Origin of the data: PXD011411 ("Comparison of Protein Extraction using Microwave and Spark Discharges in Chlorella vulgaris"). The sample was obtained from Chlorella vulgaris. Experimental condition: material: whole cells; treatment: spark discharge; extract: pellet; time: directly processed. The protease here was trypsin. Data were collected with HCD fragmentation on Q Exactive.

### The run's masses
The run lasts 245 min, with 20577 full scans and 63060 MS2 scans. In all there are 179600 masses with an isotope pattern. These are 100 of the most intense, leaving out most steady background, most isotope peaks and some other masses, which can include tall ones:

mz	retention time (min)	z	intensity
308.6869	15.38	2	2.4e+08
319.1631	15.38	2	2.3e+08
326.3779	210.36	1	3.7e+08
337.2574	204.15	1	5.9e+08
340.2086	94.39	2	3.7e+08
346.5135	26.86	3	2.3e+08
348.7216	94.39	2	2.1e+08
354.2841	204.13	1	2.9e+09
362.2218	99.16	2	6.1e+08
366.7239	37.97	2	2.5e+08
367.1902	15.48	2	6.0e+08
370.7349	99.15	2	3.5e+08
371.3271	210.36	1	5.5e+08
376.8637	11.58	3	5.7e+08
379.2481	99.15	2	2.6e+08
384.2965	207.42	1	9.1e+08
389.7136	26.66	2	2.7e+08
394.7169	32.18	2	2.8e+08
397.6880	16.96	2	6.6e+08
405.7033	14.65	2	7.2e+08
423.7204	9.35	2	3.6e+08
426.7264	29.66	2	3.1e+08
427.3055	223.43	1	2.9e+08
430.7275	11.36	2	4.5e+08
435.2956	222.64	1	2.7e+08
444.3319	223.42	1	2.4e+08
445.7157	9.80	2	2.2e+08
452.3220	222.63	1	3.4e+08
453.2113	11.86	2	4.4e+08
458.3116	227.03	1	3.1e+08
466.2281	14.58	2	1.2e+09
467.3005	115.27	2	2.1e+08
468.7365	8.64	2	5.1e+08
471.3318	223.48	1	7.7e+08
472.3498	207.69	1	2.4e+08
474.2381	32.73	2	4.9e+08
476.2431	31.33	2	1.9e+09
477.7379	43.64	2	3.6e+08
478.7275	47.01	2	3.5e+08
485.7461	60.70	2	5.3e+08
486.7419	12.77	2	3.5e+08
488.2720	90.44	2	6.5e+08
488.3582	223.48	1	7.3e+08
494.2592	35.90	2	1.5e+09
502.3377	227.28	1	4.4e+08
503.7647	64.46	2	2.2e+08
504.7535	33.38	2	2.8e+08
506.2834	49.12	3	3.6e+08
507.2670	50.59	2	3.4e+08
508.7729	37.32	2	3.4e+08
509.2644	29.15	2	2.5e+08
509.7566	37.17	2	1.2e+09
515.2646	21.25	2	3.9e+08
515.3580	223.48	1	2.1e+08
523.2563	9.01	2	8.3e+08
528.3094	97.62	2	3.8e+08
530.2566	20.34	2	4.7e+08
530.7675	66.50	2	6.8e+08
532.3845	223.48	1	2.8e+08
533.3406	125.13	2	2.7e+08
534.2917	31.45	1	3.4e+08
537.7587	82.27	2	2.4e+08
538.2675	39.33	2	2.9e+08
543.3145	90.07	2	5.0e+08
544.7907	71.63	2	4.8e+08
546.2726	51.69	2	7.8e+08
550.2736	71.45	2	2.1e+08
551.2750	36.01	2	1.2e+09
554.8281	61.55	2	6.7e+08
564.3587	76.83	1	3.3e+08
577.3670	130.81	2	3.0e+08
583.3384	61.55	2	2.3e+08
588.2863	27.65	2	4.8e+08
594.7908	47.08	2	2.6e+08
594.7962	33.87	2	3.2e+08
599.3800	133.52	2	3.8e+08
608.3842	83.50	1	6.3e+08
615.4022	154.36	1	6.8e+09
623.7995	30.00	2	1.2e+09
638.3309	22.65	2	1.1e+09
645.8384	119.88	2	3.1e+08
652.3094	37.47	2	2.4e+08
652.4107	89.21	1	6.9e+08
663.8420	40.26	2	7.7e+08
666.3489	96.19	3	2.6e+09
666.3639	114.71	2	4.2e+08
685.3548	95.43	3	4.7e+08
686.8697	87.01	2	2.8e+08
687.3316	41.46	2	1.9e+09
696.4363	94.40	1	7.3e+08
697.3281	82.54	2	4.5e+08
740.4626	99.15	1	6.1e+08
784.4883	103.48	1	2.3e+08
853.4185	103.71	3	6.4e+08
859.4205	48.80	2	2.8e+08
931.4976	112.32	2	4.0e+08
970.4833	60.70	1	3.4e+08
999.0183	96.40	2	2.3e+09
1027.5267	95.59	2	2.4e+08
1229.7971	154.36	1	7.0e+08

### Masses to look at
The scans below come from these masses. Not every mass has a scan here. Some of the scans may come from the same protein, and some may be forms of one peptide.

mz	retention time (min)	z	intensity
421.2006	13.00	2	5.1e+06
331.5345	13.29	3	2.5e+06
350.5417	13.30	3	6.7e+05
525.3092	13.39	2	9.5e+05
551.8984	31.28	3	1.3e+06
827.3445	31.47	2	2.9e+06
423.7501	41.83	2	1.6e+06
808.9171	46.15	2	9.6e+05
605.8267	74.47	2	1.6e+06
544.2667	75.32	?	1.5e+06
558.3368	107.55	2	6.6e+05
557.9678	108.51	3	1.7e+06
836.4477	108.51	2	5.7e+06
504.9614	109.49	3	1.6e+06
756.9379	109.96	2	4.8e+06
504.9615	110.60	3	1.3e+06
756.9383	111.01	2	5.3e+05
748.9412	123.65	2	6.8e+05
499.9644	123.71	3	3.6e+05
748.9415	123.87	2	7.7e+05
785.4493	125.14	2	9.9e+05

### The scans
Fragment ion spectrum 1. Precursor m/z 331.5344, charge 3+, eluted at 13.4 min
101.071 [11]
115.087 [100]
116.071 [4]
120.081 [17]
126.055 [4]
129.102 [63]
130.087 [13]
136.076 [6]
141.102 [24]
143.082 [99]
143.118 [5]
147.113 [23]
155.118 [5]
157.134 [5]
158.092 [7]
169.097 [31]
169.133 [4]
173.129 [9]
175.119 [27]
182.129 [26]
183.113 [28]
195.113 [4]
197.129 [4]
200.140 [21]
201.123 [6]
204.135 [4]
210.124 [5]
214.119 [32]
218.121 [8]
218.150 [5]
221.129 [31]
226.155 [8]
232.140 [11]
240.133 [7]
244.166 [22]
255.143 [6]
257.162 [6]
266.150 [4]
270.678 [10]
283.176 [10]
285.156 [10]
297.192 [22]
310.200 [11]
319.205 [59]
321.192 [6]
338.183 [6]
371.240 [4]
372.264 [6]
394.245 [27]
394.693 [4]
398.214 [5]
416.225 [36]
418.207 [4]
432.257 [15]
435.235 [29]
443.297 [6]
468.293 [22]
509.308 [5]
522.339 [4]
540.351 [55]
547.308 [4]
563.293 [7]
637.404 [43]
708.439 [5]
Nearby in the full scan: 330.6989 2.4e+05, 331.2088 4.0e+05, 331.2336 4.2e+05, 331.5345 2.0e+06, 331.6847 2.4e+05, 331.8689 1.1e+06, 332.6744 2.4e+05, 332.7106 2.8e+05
ID: AAAAAPPAKPK - very high
Source protein: Uncharacterized protein (D9Q98_007176, A0A9D4TJN2)
Labelled peaks: 115.087 -> a2; 129.102 -> y1-18; 130.087 -> y1-17; 141.102 -> int(AP-28); 143.082 -> b2; 147.113 -> y1; 169.097 -> int(AP); 195.113 -> int(PP); 200.140 -> int(AK); 214.119 -> b3; 226.155 -> y2-18; 240.133 -> int(AAP); 244.166 -> y2; 257.162 -> a4; 266.150 -> int(APP); 270.678 -> y5^2; 285.156 -> b4; 297.192 -> int(PAK); 319.205 -> y6^2; 338.183 -> b5-18; 372.264 -> y3; 394.245 -> int(PPAK); 435.235 -> b6-18; 443.297 -> y4; 540.351 -> y5; 637.404 -> y6; 708.439 -> y7

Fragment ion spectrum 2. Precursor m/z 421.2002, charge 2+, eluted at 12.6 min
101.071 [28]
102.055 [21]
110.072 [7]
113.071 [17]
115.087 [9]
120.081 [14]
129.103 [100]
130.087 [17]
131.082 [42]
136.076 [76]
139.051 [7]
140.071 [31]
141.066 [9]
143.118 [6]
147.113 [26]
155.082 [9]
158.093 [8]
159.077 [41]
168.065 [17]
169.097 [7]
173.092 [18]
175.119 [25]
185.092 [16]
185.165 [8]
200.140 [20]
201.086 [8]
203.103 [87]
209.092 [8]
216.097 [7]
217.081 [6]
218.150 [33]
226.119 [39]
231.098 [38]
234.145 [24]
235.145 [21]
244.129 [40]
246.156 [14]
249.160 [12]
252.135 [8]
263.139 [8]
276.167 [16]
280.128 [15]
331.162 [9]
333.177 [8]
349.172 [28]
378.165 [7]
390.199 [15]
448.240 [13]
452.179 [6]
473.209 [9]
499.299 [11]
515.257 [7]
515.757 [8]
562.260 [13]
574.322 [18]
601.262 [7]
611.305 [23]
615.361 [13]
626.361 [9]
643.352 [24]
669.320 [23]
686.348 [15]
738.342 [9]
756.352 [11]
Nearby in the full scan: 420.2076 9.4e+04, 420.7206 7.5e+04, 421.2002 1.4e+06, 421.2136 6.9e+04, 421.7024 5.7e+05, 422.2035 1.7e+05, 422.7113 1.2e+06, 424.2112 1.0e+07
ID: TEYVDKS - very high
Source protein: Uncharacterized protein (D9Q98_007176, A0A9D4TJN2)
Labelled peaks: 102.055 -> imm(E); 136.076 -> imm(Y); 203.103 -> a2; 231.098 -> b2; 234.145 -> y2; 331.162 -> y3-18; 349.172 -> y3; 378.165 -> int(YVD); 448.240 -> y4; 611.305 -> y5

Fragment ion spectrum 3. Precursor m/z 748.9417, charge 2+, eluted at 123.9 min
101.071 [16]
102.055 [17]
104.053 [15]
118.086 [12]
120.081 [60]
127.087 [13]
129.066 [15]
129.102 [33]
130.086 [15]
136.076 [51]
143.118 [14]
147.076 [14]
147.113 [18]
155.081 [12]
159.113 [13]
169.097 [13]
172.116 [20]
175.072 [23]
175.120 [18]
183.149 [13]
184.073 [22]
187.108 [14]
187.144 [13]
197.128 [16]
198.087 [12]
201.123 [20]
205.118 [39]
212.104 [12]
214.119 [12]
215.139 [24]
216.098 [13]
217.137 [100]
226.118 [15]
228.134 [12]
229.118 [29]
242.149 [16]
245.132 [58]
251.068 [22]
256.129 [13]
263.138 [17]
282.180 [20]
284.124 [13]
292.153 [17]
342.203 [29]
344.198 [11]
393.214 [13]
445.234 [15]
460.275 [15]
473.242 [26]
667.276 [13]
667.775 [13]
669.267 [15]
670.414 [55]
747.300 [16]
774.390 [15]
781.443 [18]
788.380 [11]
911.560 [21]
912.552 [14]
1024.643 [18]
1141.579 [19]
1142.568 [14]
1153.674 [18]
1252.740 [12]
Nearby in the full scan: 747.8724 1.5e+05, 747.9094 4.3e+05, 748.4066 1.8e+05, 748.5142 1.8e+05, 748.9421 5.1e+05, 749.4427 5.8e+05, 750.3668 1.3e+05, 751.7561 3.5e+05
ID: MIVELIQPIAIEK - very high
Source protein: Elongation factor Tu, chloroplastic (tufA, P56292)
Labelled peaks: 101.071 -> imm(Q); 102.055 -> imm(E); 104.053 -> imm(M); 129.102 -> y1-18; 130.086 -> y1-17; 147.113 -> y1; 217.137 -> a2; 245.132 -> b2; 282.180 -> int(PIA); 342.203 -> int(IVE); 344.198 -> b3; 460.275 -> y4; 473.242 -> b4; 670.414 -> y6; 781.443 -> y7-17; 911.560 -> y8; 1024.643 -> y9; 1153.674 -> y10; 1252.740 -> y11

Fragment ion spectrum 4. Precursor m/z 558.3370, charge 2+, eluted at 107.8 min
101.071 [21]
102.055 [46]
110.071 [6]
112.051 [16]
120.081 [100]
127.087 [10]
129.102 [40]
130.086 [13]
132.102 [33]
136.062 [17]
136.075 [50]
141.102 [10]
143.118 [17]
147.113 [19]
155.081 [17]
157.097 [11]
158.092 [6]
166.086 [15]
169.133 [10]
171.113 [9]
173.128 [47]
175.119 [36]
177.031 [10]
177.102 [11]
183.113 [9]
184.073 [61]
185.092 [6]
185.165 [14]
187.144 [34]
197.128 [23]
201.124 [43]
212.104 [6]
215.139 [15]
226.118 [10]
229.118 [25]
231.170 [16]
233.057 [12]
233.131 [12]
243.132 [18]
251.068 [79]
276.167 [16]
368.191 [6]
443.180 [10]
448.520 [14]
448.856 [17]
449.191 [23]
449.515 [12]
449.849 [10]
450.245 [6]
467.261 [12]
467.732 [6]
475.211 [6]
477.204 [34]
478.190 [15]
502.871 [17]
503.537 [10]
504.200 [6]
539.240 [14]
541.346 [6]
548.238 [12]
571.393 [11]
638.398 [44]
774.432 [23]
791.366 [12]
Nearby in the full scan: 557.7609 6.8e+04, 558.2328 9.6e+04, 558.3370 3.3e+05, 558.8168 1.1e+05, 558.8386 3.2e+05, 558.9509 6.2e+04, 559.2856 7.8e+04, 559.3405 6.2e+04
ID: TVGAGVVSTIVI - low
Source protein: Elongation factor Tu, chloroplastic (tufA, P56292), if the peptide is right
Labelled peaks: 132.102 -> y1; 173.128 -> a2; 183.113 -> b2-18; 201.124 -> b2; 231.170 -> y2; 368.191 -> b5-18; 467.261 -> b6-18

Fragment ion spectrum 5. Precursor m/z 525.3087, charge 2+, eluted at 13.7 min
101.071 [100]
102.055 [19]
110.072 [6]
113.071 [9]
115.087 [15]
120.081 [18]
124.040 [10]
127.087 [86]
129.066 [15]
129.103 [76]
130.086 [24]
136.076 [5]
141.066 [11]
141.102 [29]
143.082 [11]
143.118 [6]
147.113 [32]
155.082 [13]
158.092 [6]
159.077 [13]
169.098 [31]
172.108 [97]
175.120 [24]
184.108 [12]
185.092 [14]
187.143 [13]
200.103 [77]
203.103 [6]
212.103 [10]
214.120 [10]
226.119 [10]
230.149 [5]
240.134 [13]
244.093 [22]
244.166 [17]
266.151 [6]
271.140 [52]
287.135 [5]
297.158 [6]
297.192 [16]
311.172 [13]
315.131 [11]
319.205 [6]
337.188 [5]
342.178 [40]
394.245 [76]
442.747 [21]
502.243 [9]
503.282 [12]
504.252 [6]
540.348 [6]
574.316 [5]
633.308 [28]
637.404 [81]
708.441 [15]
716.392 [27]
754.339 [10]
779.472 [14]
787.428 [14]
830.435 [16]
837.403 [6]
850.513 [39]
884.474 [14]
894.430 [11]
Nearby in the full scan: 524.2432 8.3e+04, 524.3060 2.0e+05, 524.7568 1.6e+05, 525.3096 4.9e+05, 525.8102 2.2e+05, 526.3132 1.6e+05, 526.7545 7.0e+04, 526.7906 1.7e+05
Relative to scan 1, this peptide measures about 57.02 Da heavier. Shared peaks include that scan's y1, y2, y5, y6, y6^2 and y7. Moved by the same mass: that scan's b2 to 200.103, b3 to 271.140, b4 to 342.178.
ID: (cam)-AAAAAPPAKPK - high
Source protein: Uncharacterized protein (D9Q98_007176, A0A9D4TJN2)
Labelled peaks: 101.071 -> a1; 115.087 -> int(AA-28); 129.066 -> b1; 129.103 -> y1-18; 130.086 -> y1-17; 141.102 -> int(AP-28); 143.082 -> int(AA); 147.113 -> y1; 169.098 -> int(AP); 172.108 -> a2; 200.103 -> b2; 214.120 -> int(AAA); 240.134 -> int(AAP); 244.166 -> y2; 266.151 -> int(APP); 271.140 -> b3; 297.192 -> int(PAK); 311.172 -> int(AAAP); 319.205 -> y6^2; 337.188 -> int(AAPP); 342.178 -> b4; 394.245 -> int(PPAK); 540.348 -> y5; 637.404 -> y6; 708.441 -> y7; 779.472 -> y8; 850.513 -> y9

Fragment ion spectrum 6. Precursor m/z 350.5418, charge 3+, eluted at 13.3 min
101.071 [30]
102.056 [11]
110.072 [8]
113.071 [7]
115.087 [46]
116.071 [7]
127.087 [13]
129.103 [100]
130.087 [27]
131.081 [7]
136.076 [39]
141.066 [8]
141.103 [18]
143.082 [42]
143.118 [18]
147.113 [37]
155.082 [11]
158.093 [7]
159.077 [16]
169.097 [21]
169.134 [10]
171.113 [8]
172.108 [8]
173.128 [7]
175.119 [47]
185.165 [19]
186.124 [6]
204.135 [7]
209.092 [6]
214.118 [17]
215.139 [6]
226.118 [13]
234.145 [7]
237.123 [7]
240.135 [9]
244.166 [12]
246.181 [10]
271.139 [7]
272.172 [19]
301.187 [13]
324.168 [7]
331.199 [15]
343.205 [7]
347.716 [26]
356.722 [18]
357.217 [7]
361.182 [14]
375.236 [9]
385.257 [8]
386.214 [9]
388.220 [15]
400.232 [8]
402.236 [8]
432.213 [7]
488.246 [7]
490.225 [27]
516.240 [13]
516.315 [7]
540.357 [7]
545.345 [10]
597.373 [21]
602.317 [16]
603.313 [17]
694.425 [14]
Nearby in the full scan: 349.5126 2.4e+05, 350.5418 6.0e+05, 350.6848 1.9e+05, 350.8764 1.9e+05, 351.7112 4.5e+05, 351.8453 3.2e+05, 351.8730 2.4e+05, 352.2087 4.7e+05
ID: no peptide assigned

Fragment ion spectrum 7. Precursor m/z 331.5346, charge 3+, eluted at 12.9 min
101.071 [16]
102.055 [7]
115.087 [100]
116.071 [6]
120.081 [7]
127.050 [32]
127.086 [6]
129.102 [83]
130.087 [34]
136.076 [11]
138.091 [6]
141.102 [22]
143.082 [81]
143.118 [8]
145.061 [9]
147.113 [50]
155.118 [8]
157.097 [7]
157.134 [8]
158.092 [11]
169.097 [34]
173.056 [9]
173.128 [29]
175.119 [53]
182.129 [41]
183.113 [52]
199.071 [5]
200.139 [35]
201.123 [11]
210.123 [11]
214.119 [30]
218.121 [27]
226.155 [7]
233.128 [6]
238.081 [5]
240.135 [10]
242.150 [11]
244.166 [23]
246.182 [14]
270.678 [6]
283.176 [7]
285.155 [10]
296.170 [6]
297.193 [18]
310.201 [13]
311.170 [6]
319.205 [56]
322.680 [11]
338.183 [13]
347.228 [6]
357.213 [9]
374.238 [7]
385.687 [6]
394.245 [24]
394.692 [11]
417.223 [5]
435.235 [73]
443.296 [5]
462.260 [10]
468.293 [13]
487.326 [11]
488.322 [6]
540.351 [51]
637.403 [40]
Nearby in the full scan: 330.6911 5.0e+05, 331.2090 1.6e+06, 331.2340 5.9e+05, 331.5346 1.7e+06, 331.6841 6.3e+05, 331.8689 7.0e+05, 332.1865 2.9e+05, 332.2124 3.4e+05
The same precursor as scan 1. Shared peaks include that scan's b4, y1, y2, y4, y5, y5^2, y6 and y6^2.
ID: AAAAAPPAKPK - very high
Source protein: Uncharacterized protein (D9Q98_007176, A0A9D4TJN2)
Labelled peaks: 115.087 -> a2; 129.102 -> y1-18; 130.087 -> y1-17; 141.102 -> int(AP-28); 143.082 -> b2; 147.113 -> y1; 169.097 -> int(AP); 200.139 -> int(AK); 214.119 -> b3; 226.155 -> y2-18; 240.135 -> int(AAP); 244.166 -> y2; 270.678 -> y5^2; 285.155 -> b4; 297.193 -> int(PAK); 311.170 -> int(AAAP); 319.205 -> y6^2; 338.183 -> b5-18; 394.245 -> int(PPAK); 435.235 -> b6-18; 443.296 -> y4; 540.351 -> y5; 637.403 -> y6

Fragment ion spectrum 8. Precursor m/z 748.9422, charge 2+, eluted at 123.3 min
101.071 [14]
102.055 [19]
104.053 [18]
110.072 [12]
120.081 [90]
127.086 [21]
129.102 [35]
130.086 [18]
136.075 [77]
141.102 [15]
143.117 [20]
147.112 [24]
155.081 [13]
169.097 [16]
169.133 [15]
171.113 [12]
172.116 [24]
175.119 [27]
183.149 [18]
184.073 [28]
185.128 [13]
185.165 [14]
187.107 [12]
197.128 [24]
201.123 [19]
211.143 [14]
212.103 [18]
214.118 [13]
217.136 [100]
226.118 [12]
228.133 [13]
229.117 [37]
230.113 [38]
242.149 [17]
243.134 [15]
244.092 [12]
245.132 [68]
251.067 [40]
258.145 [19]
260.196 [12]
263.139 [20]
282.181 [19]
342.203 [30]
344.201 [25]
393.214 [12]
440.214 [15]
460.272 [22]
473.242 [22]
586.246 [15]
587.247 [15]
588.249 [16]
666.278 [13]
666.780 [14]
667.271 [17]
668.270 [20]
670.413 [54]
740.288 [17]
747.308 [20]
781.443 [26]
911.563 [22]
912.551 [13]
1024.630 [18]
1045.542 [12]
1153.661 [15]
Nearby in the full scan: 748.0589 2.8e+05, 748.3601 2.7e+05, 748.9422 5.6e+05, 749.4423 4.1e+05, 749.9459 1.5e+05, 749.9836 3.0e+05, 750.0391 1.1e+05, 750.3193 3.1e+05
Same precursor as scan 3. Shared peaks include scan 3's b3, b4, y1, y4, y6, y8, y9 and y10.
ID: MIVELIQPIAIEK - very high
Source protein: Elongation factor Tu, chloroplastic (tufA, P56292)
Labelled peaks: 101.071 -> imm(Q); 102.055 -> imm(E); 104.053 -> imm(M); 129.102 -> y1-18; 130.086 -> y1-17; 147.112 -> y1; 217.136 -> a2; 245.132 -> b2; 258.145 -> y2-18; 282.181 -> int(PIA); 342.203 -> int(IVE); 344.201 -> b3; 460.272 -> y4; 473.242 -> b4; 670.413 -> y6; 781.443 -> y7-17; 911.563 -> y8; 1024.630 -> y9; 1153.661 -> y10

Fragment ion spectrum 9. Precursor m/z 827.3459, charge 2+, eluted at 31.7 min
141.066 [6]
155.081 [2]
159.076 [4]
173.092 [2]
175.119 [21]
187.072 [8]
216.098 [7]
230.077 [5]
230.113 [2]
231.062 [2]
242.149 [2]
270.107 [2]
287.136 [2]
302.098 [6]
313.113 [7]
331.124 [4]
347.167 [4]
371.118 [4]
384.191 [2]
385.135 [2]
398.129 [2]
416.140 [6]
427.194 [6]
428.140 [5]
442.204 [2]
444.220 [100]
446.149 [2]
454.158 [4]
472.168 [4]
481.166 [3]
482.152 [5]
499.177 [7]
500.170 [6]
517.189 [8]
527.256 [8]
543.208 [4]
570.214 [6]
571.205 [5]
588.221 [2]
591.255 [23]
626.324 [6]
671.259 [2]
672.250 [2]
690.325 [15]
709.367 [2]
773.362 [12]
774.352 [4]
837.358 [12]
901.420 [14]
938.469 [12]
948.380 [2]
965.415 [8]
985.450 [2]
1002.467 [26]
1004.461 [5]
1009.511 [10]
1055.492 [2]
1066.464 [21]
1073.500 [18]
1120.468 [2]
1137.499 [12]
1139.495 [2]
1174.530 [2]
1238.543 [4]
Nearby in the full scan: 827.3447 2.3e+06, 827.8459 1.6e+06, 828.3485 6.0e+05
ID: ADDNTATQM(ox)VM(ox)PGDR - very high
Source protein: Elongation factor Tu, chloroplastic (tufA, P56292)
Labelled peaks: 155.081 -> int(PG); 159.076 -> a2; 173.092 -> int(TA); 175.119 -> y1; 187.072 -> b2; 216.098 -> int(NT); 230.077 -> int(DN); 230.113 -> int(TQ); 231.062 -> int(DD); 270.107 -> int(PGD); 287.136 -> int(NTA); 302.098 -> b3; 313.113 -> int(DNT-18); 331.124 -> int(DNT); 347.167 -> y3; 398.129 -> b4-18; 416.140 -> b4; 427.194 -> y4-17; 444.220 -> y4; 446.149 -> int(DDNT); 499.177 -> b5-18; 517.189 -> b5; 527.256 -> y5-64; 570.214 -> b6-18; 571.205 -> b6-17; 588.221 -> b6; 591.255 -> y5; 626.324 -> y6-64; 671.259 -> b7-18; 672.250 -> b7-17; 690.325 -> y6; 773.362 -> y7-64; 837.358 -> y7; 901.420 -> y8-64; 948.380 -> y8-17; 965.415 -> y8; 1002.467 -> y9-64; 1066.464 -> y9; 1073.500 -> y10-64; 1120.468 -> y10-17; 1137.499 -> y10; 1238.543 -> y11

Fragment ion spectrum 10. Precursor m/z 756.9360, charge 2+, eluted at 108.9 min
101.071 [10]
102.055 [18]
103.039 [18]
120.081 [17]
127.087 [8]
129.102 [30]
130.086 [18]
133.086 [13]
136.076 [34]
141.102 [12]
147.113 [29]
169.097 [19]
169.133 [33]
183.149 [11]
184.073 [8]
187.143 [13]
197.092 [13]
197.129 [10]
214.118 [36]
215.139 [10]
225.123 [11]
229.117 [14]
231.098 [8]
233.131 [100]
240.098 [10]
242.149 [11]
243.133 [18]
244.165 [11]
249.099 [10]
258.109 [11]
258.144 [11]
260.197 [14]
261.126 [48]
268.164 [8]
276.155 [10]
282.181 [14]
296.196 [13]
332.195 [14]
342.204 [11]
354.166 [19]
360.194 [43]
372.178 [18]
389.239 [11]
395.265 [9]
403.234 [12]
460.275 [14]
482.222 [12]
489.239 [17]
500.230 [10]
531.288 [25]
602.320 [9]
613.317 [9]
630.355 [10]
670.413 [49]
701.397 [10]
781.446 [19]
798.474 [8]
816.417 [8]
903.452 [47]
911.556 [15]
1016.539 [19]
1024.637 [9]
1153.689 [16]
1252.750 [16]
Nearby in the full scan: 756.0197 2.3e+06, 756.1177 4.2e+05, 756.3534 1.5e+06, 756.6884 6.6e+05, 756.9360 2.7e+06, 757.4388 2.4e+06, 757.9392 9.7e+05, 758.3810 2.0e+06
Against scan 8, the neutral mass is about 15.99 Da heavier. Shared peaks include that scan's y1, y4, y6, y8 and y9. Shifted by that mass: scan 8's b2 to 261.126, b3 to 360.194, b4 to 489.239.
ID: M(ox)IVELIQPIAIEK - very high
Source protein: Elongation factor Tu, chloroplastic (tufA, P56292)
Labelled peaks: 101.071 -> imm(Q); 102.055 -> imm(E); 129.102 -> y1-18; 130.086 -> y1-17; 147.113 -> y1; 197.129 -> b2-64; 233.131 -> a2; 258.144 -> y2-18; 261.126 -> b2; 276.155 -> y2; 282.181 -> int(PIA); 296.196 -> b3-64; 342.204 -> int(IVE); 360.194 -> b3; 389.239 -> y3; 395.265 -> int(PIAI); 460.275 -> y4; 489.239 -> b4; 602.320 -> b5; 670.413 -> y6; 781.446 -> y7-17; 798.474 -> y7; 911.556 -> y8; 1024.637 -> y9; 1153.689 -> y10; 1252.750 -> y11

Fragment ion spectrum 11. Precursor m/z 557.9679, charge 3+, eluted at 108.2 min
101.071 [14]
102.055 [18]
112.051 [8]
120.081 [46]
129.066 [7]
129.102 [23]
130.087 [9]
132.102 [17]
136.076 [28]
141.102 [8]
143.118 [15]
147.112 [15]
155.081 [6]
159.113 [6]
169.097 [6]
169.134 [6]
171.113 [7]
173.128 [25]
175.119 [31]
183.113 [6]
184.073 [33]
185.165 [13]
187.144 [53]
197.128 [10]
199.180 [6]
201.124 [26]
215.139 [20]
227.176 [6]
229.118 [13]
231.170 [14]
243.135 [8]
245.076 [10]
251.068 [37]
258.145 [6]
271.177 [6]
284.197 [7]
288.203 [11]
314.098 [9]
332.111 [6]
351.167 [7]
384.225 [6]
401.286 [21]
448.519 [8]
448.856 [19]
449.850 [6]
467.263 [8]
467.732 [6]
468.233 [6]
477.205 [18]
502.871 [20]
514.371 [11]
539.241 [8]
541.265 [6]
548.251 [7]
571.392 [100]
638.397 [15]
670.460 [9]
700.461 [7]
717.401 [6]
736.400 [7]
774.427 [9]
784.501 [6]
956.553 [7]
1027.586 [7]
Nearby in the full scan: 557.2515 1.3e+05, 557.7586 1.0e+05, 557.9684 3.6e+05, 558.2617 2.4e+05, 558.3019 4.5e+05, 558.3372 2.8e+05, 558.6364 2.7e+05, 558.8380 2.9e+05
ID: TLDESVAGDNVGILLR - very high
Source protein: Elongation factor Tu, chloroplastic (tufA, P56292)
Labelled peaks: 102.055 -> imm(E); 175.119 -> y1; 187.144 -> a2; 197.128 -> b2-18; 215.139 -> b2; 258.145 -> int(SVA); 271.177 -> y2-17; 284.197 -> int(GIL); 288.203 -> y2; 314.098 -> int(DES-18); 332.111 -> int(DES); 384.225 -> int(NVGI); 401.286 -> y3; 514.371 -> y4; 571.392 -> y5; 670.460 -> y6; 784.501 -> y7; 956.553 -> y9; 1027.586 -> y10

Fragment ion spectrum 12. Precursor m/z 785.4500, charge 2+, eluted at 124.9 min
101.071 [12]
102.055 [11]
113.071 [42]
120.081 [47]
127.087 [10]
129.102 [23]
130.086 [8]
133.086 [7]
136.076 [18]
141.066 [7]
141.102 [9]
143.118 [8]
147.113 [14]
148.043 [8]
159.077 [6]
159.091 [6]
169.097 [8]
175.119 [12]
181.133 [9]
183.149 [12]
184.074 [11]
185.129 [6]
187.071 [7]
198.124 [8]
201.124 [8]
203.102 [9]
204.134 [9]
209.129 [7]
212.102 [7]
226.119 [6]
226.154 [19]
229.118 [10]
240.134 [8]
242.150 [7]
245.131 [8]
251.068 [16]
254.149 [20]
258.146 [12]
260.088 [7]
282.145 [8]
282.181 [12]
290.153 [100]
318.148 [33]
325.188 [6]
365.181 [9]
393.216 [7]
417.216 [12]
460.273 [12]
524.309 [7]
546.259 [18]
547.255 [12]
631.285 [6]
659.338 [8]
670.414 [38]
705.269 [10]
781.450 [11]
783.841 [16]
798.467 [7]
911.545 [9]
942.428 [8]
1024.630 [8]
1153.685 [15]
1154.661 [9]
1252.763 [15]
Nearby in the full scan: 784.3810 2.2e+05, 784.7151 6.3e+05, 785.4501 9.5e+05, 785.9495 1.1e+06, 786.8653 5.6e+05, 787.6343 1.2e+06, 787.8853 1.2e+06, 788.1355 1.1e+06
Compared with scan 10, this peptide measures about 57.03 Da heavier. Recurring here: scan 10's y1, y4, y6, y7, y8, y9, y10 and y11. Shifted by that mass: scan 10's b2 to 318.148, b3 to 417.216, b4 to 546.259, b5 to 659.338.
ID: (cam)-M(ox)IVELIQPIAIEK - moderate
Source protein: Elongation factor Tu, chloroplastic (tufA, P56292), if the peptide is right
Labelled peaks: 101.071 -> imm(Q); 102.055 -> imm(E); 129.102 -> y1-18; 130.086 -> y1-17; 147.113 -> y1; 254.149 -> b2-64; 258.146 -> y2-18; 282.181 -> int(PIA); 290.153 -> a2; 318.148 -> b2; 417.216 -> b3; 460.273 -> y4; 524.309 -> int(PIAIE); 546.259 -> b4; 659.338 -> b5; 670.414 -> y6; 781.450 -> y7-17; 798.467 -> y7; 911.545 -> y8; 1024.630 -> y9; 1153.685 -> y10; 1252.763 -> y11

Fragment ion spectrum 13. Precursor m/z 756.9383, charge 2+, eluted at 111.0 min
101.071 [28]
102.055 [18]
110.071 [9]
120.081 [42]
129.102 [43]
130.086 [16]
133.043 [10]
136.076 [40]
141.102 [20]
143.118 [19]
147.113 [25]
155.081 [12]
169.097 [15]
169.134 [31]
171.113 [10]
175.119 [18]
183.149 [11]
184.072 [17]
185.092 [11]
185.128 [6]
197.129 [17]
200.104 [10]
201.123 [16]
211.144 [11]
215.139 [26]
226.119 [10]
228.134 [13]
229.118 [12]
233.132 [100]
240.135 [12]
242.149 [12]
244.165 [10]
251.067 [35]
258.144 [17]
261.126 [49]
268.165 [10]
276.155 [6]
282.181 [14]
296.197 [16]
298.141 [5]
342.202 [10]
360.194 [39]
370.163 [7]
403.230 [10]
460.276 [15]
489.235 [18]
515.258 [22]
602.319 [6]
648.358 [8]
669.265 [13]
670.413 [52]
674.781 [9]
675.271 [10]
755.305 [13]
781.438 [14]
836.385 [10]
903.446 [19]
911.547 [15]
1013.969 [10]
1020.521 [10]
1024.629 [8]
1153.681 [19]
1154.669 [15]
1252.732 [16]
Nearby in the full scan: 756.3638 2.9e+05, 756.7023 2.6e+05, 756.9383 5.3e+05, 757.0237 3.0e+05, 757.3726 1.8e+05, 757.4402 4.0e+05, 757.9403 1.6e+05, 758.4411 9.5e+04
Same precursor as scan 10, but 2 min later. The peaks in common include that scan's y1, y2, y4, y6, y8, y9, y10 and y11.
ID: M(ox)IVELIQPIAIEK - very high
Source protein: Elongation factor Tu, chloroplastic (tufA, P56292)
Labelled peaks: 101.071 -> imm(Q); 102.055 -> imm(E); 129.102 -> y1-18; 130.086 -> y1-17; 147.113 -> y1; 197.129 -> b2-64; 233.132 -> a2; 258.144 -> y2-18; 261.126 -> b2; 276.155 -> y2; 282.181 -> int(PIA); 296.197 -> b3-64; 342.202 -> int(IVE); 360.194 -> b3; 460.276 -> y4; 489.235 -> b4; 602.319 -> b5; 670.413 -> y6; 781.438 -> y7-17; 911.547 -> y8; 1024.629 -> y9; 1153.681 -> y10; 1252.732 -> y11

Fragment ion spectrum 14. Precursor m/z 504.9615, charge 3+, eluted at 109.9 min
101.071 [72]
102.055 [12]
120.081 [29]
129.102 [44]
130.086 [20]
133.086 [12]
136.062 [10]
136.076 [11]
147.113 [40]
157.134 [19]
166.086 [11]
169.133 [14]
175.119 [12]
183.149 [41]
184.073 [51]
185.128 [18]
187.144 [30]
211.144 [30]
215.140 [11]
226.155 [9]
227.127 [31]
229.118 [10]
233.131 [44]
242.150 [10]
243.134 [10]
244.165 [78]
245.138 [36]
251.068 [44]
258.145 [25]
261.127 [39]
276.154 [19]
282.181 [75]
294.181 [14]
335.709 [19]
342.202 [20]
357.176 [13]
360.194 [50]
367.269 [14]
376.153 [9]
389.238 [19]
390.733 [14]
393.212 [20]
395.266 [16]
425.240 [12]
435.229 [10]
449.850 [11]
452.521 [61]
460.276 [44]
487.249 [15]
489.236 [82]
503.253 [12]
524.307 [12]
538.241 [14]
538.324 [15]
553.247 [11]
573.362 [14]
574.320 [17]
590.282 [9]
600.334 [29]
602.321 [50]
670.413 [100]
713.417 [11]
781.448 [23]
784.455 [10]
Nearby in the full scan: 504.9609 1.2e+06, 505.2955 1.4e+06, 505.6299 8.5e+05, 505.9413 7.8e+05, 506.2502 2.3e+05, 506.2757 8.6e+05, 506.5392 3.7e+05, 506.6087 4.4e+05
The same neutral mass as scan 13, in a different charge state. Shared peaks include that scan's b2, b3, b4, b5, y1, y2, y4 and y6.
ID: M(ox)IVELIQPIAIEK - very high
Source protein: Elongation factor Tu, chloroplastic (tufA, P56292)
Labelled peaks: 101.071 -> imm(Q); 102.055 -> imm(E); 129.102 -> y1-18; 130.086 -> y1-17; 147.113 -> y1; 233.131 -> a2; 258.145 -> y2-18; 261.127 -> b2; 276.154 -> y2; 282.181 -> int(PIA); 335.709 -> y6^2; 342.202 -> int(IVE); 360.194 -> b3; 389.238 -> y3; 390.733 -> y7-18^2; 395.266 -> int(PIAI); 425.240 -> b4-64; 460.276 -> y4; 489.236 -> b4; 524.307 -> int(PIAIE); 538.324 -> b5-64; 573.362 -> y5; 602.321 -> b5; 670.413 -> y6; 781.448 -> y7-17

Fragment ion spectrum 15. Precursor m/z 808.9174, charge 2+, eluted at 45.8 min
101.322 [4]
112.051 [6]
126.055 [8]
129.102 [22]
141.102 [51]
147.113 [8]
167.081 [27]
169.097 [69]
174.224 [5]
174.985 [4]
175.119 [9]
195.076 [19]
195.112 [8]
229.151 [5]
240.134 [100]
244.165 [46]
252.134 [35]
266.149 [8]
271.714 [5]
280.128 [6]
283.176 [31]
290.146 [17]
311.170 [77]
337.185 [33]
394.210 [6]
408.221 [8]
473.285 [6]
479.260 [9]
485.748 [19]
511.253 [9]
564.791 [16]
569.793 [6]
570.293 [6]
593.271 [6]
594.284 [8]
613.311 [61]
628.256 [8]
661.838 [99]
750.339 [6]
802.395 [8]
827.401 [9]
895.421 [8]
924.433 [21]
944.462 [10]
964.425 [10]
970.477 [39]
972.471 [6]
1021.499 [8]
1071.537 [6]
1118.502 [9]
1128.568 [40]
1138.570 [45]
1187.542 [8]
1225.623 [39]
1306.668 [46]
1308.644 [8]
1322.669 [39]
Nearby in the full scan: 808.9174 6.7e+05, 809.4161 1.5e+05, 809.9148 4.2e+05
ID: PAAAPAPAPAATGDDVPK - very high
Source protein: Uncharacterized protein (D9Q98_007176, A0A9D4TJN2)
Labelled peaks: 129.102 -> y1-18; 141.102 -> a2; 147.113 -> y1; 169.097 -> b2; 240.134 -> b3; 244.165 -> y2; 266.149 -> int(PAP); 283.176 -> a4; 311.170 -> b4; 337.185 -> int(APAP); 408.221 -> b5; 479.260 -> b6; 485.748 -> y10^2; 569.793 -> y12^2; 570.293 -> y12^2 13C; 802.395 -> y8; 970.477 -> y10; 1138.570 -> y12; 1306.668 -> y14

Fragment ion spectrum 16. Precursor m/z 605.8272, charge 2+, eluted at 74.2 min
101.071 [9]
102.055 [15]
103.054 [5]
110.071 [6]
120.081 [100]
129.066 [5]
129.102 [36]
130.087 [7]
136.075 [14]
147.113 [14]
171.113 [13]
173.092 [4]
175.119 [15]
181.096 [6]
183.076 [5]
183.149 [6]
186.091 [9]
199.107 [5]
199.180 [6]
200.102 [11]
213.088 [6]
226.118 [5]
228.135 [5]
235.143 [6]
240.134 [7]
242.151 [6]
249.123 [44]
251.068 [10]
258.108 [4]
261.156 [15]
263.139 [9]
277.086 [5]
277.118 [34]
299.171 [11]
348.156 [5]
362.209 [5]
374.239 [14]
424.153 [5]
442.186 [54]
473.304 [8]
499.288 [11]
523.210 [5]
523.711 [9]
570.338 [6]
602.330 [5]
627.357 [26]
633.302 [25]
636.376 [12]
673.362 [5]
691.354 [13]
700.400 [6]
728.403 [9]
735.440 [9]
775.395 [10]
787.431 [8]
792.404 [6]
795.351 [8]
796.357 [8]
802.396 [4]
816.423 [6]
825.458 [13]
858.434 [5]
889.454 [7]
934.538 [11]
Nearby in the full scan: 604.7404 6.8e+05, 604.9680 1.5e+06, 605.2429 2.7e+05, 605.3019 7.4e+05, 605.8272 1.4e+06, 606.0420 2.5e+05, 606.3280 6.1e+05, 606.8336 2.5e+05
ID: FEAQVYVLNK - very high
Source protein: Elongation factor Tu, chloroplastic (tufA, P56292)
Labelled peaks: 101.071 -> imm(Q); 102.055 -> imm(E); 120.081 -> imm(F); 129.102 -> y1-18; 130.087 -> y1-17; 136.075 -> imm(Y); 147.113 -> y1; 249.123 -> a2; 261.156 -> y2; 277.118 -> b2; 299.171 -> int(AQV); 348.156 -> b3; 362.209 -> int(VYV); 374.239 -> y3; 473.304 -> y4; 636.376 -> y5; 735.440 -> y6; 934.538 -> y8
Further peaks fit a co-eluting peptide: KEQIFEM(ox)PTGGAAIM(ox)R (3+, m/z 604.30): 175.119 -> y1; 499.288 -> b4; 691.354 -> y7; 775.395 -> b6; 792.404 -> y8; 889.454 -> y9

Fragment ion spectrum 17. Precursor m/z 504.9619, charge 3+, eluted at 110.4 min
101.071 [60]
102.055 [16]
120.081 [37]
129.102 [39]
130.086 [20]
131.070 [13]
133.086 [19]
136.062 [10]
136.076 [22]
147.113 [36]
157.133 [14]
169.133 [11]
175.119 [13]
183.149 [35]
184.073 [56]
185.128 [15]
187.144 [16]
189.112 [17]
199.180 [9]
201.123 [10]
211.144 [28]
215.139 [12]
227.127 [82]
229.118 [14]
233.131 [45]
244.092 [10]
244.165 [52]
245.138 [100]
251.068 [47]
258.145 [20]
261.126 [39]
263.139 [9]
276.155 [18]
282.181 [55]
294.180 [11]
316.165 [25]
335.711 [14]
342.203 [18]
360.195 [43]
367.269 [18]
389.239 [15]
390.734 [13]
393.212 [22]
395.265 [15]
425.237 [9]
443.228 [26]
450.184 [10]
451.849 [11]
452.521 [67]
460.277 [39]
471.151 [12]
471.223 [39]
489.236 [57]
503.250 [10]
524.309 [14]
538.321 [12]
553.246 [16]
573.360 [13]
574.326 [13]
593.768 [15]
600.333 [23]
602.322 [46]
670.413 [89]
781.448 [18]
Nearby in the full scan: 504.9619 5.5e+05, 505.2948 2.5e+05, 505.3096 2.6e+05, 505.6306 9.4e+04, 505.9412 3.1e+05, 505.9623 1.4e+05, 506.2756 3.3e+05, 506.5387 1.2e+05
The same precursor as scan 14. Shared peaks include that scan's b5, y1, y2, y3, y4, y5, y6 and y6^2.
ID: M(ox)IVELIQPIAIEK - very high
Source protein: Elongation factor Tu, chloroplastic (tufA, P56292)
Labelled peaks: 101.071 -> imm(Q); 102.055 -> imm(E); 129.102 -> y1-18; 130.086 -> y1-17; 147.113 -> y1; 233.131 -> a2; 258.145 -> y2-18; 261.126 -> b2; 276.155 -> y2; 282.181 -> int(PIA); 335.711 -> y6^2; 342.203 -> int(IVE); 360.195 -> b3; 389.239 -> y3; 390.734 -> y7-18^2; 395.265 -> int(PIAI); 425.237 -> b4-64; 460.277 -> y4; 471.223 -> b4-18; 489.236 -> b4; 524.309 -> int(PIAIE); 538.321 -> b5-64; 573.360 -> y5; 574.326 -> a5; 602.322 -> b5; 670.413 -> y6; 781.448 -> y7-17

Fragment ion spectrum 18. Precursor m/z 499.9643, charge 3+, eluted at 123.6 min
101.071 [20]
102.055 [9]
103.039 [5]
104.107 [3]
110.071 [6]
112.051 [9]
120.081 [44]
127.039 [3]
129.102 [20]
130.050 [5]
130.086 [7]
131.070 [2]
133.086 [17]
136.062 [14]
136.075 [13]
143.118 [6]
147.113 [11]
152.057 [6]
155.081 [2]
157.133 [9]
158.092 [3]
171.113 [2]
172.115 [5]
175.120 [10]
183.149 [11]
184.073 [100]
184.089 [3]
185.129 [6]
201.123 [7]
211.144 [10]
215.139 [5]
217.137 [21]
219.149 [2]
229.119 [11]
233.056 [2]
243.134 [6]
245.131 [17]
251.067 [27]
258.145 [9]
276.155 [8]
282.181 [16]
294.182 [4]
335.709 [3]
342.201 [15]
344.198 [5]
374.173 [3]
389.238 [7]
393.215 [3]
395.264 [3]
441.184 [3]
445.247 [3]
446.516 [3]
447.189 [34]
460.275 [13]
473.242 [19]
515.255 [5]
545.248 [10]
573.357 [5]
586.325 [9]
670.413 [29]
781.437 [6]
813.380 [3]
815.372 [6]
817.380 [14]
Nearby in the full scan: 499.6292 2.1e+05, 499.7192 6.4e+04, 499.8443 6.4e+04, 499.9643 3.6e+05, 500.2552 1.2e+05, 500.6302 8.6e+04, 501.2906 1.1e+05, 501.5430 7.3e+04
ID: MIVELIQPIAIEK picked at isotope +1 - very high
Source protein: Elongation factor Tu, chloroplastic (tufA, P56292)
Labelled peaks: 101.071 -> imm(Q); 102.055 -> imm(E); 129.102 -> y1-18; 130.086 -> y1-17; 147.113 -> y1; 217.137 -> a2; 245.131 -> b2; 258.145 -> y2-18; 276.155 -> y2; 282.181 -> int(PIA); 335.709 -> y6^2; 342.201 -> int(IVE); 344.198 -> b3; 389.238 -> y3; 395.264 -> int(PIAI); 445.247 -> a4; 460.275 -> y4; 473.242 -> b4; 573.357 -> y5; 586.325 -> b5; 670.413 -> y6; 781.437 -> y7-17

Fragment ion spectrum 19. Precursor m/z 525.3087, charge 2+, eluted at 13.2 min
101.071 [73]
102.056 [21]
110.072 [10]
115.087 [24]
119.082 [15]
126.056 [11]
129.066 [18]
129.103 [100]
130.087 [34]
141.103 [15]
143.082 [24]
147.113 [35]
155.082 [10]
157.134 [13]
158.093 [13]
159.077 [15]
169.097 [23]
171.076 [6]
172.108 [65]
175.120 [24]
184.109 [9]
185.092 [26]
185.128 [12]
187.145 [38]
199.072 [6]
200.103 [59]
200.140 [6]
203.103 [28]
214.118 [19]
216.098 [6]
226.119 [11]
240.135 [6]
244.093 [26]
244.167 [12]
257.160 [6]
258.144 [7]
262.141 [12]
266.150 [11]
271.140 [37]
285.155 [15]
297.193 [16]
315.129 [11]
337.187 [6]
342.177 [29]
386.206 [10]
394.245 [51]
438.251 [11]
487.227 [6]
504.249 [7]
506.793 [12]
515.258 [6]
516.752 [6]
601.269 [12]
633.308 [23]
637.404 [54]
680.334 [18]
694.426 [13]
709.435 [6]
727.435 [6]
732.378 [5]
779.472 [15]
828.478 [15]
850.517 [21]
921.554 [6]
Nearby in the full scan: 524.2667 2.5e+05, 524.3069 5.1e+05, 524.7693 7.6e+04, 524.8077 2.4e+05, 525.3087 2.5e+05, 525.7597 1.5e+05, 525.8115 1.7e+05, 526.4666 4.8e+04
Same precursor as scan 5. Shared peaks include that scan's b2, b3, b4, y1, y2, y6, y8 and y9.
ID: (cam)-AAAAAPPAKPK - moderate
Source protein: Uncharacterized protein (D9Q98_007176, A0A9D4TJN2), if the peptide is right
Labelled peaks: 101.071 -> a1; 129.066 -> b1; 129.103 -> y1-18; 130.087 -> y1-17; 147.113 -> y1; 172.108 -> a2; 200.103 -> b2; 214.118 -> int(AAA); 240.135 -> int(AAP); 244.167 -> y2; 266.150 -> int(APP); 271.140 -> b3; 285.155 -> int(AAAA); 297.193 -> int(PAK); 337.187 -> int(AAPP); 342.177 -> b4; 394.245 -> int(PPAK); 637.404 -> y6; 779.472 -> y8; 850.517 -> y9; 921.554 -> y10

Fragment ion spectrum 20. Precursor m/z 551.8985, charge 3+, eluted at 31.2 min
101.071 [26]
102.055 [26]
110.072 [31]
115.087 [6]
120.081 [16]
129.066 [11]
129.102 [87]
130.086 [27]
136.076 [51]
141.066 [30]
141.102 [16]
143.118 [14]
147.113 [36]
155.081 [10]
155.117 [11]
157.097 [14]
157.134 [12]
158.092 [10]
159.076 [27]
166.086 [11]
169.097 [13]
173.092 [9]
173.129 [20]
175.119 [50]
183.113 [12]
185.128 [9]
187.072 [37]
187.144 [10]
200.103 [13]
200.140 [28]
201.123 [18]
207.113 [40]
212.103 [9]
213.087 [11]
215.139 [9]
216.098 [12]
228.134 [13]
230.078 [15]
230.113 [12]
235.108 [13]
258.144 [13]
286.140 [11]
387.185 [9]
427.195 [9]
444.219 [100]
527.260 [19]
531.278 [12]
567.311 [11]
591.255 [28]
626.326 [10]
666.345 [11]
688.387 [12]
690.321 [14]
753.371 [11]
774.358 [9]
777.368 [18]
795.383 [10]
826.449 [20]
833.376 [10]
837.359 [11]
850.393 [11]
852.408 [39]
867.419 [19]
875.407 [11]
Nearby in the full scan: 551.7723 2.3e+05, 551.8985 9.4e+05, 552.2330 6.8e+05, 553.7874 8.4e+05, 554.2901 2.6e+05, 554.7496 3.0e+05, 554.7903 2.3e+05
Same neutral mass as scan 9, at another charge and at about the same time. Shared peaks include scan 9's b2, y1, y4, y5, y6 and y7.
ID: ADDNTATQM(ox)VM(ox)PGDR - high
Source protein: Elongation factor Tu, chloroplastic (tufA, P56292)
Labelled peaks: 101.071 -> imm(Q); 158.092 -> y1-17; 159.076 -> a2; 175.119 -> y1; 187.072 -> b2; 427.195 -> y4-17; 444.219 -> y4; 527.260 -> y5-64; 591.255 -> y5; 626.326 -> y6-64; 690.321 -> y6; 837.359 -> y7

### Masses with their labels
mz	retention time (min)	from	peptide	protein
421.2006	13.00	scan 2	TEYVDKS	Uncharacterized protein (A0A9D4TJN2)
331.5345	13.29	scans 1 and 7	AAAAAPPAKPK	Uncharacterized protein (A0A9D4TJN2)
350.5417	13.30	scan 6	unlabelled	-
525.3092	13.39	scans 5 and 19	(cam)-AAAAAPPAKPK	Uncharacterized protein (A0A9D4TJN2)
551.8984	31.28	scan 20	ADDNTATQM(ox)VM(ox)PGDR	tufA
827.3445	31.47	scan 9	ADDNTATQM(ox)VM(ox)PGDR	tufA
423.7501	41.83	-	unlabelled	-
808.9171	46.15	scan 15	PAAAPAPAPAATGDDVPK	Uncharacterized protein (A0A9D4TJN2)
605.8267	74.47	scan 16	FEAQVYVLNK	tufA
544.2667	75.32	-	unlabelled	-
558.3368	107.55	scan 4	TVGAGVVSTIVI (uncertain)	tufA, if the peptide is right
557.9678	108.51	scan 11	TLDESVAGDNVGILLR	tufA
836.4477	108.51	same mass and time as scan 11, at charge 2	TLDESVAGDNVGILLR	tufA
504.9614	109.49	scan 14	M(ox)IVELIQPIAIEK	tufA
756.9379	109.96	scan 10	M(ox)IVELIQPIAIEK	tufA
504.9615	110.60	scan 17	M(ox)IVELIQPIAIEK	tufA
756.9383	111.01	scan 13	M(ox)IVELIQPIAIEK	tufA
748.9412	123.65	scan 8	MIVELIQPIAIEK	tufA
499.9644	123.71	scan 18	MIVELIQPIAIEK picked at isotope +1	tufA
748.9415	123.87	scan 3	MIVELIQPIAIEK	tufA
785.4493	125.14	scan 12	(cam)-M(ox)IVELIQPIAIEK (uncertain)	tufA, if the peptide is right

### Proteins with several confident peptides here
- Scans 1, 2, 5, 7 and 15: 3 peptides of Uncharacterized protein (D9Q98_007176, A0A9D4TJN2). These scans cover residues 45-62, 75-85 and 175-181 of its 181 residues. Scan 19 may belong here too.
- Scans 3, 8, 9, 10, 11, 13, 14, 16, 17, 18 and 20: 4 peptides of Elongation factor Tu, chloroplastic (tufA, P56292). These scans cover residues 275-290, 315-324, 357-371 and 374-386 of its 409 residues. Scans 4 and 12 may belong here too.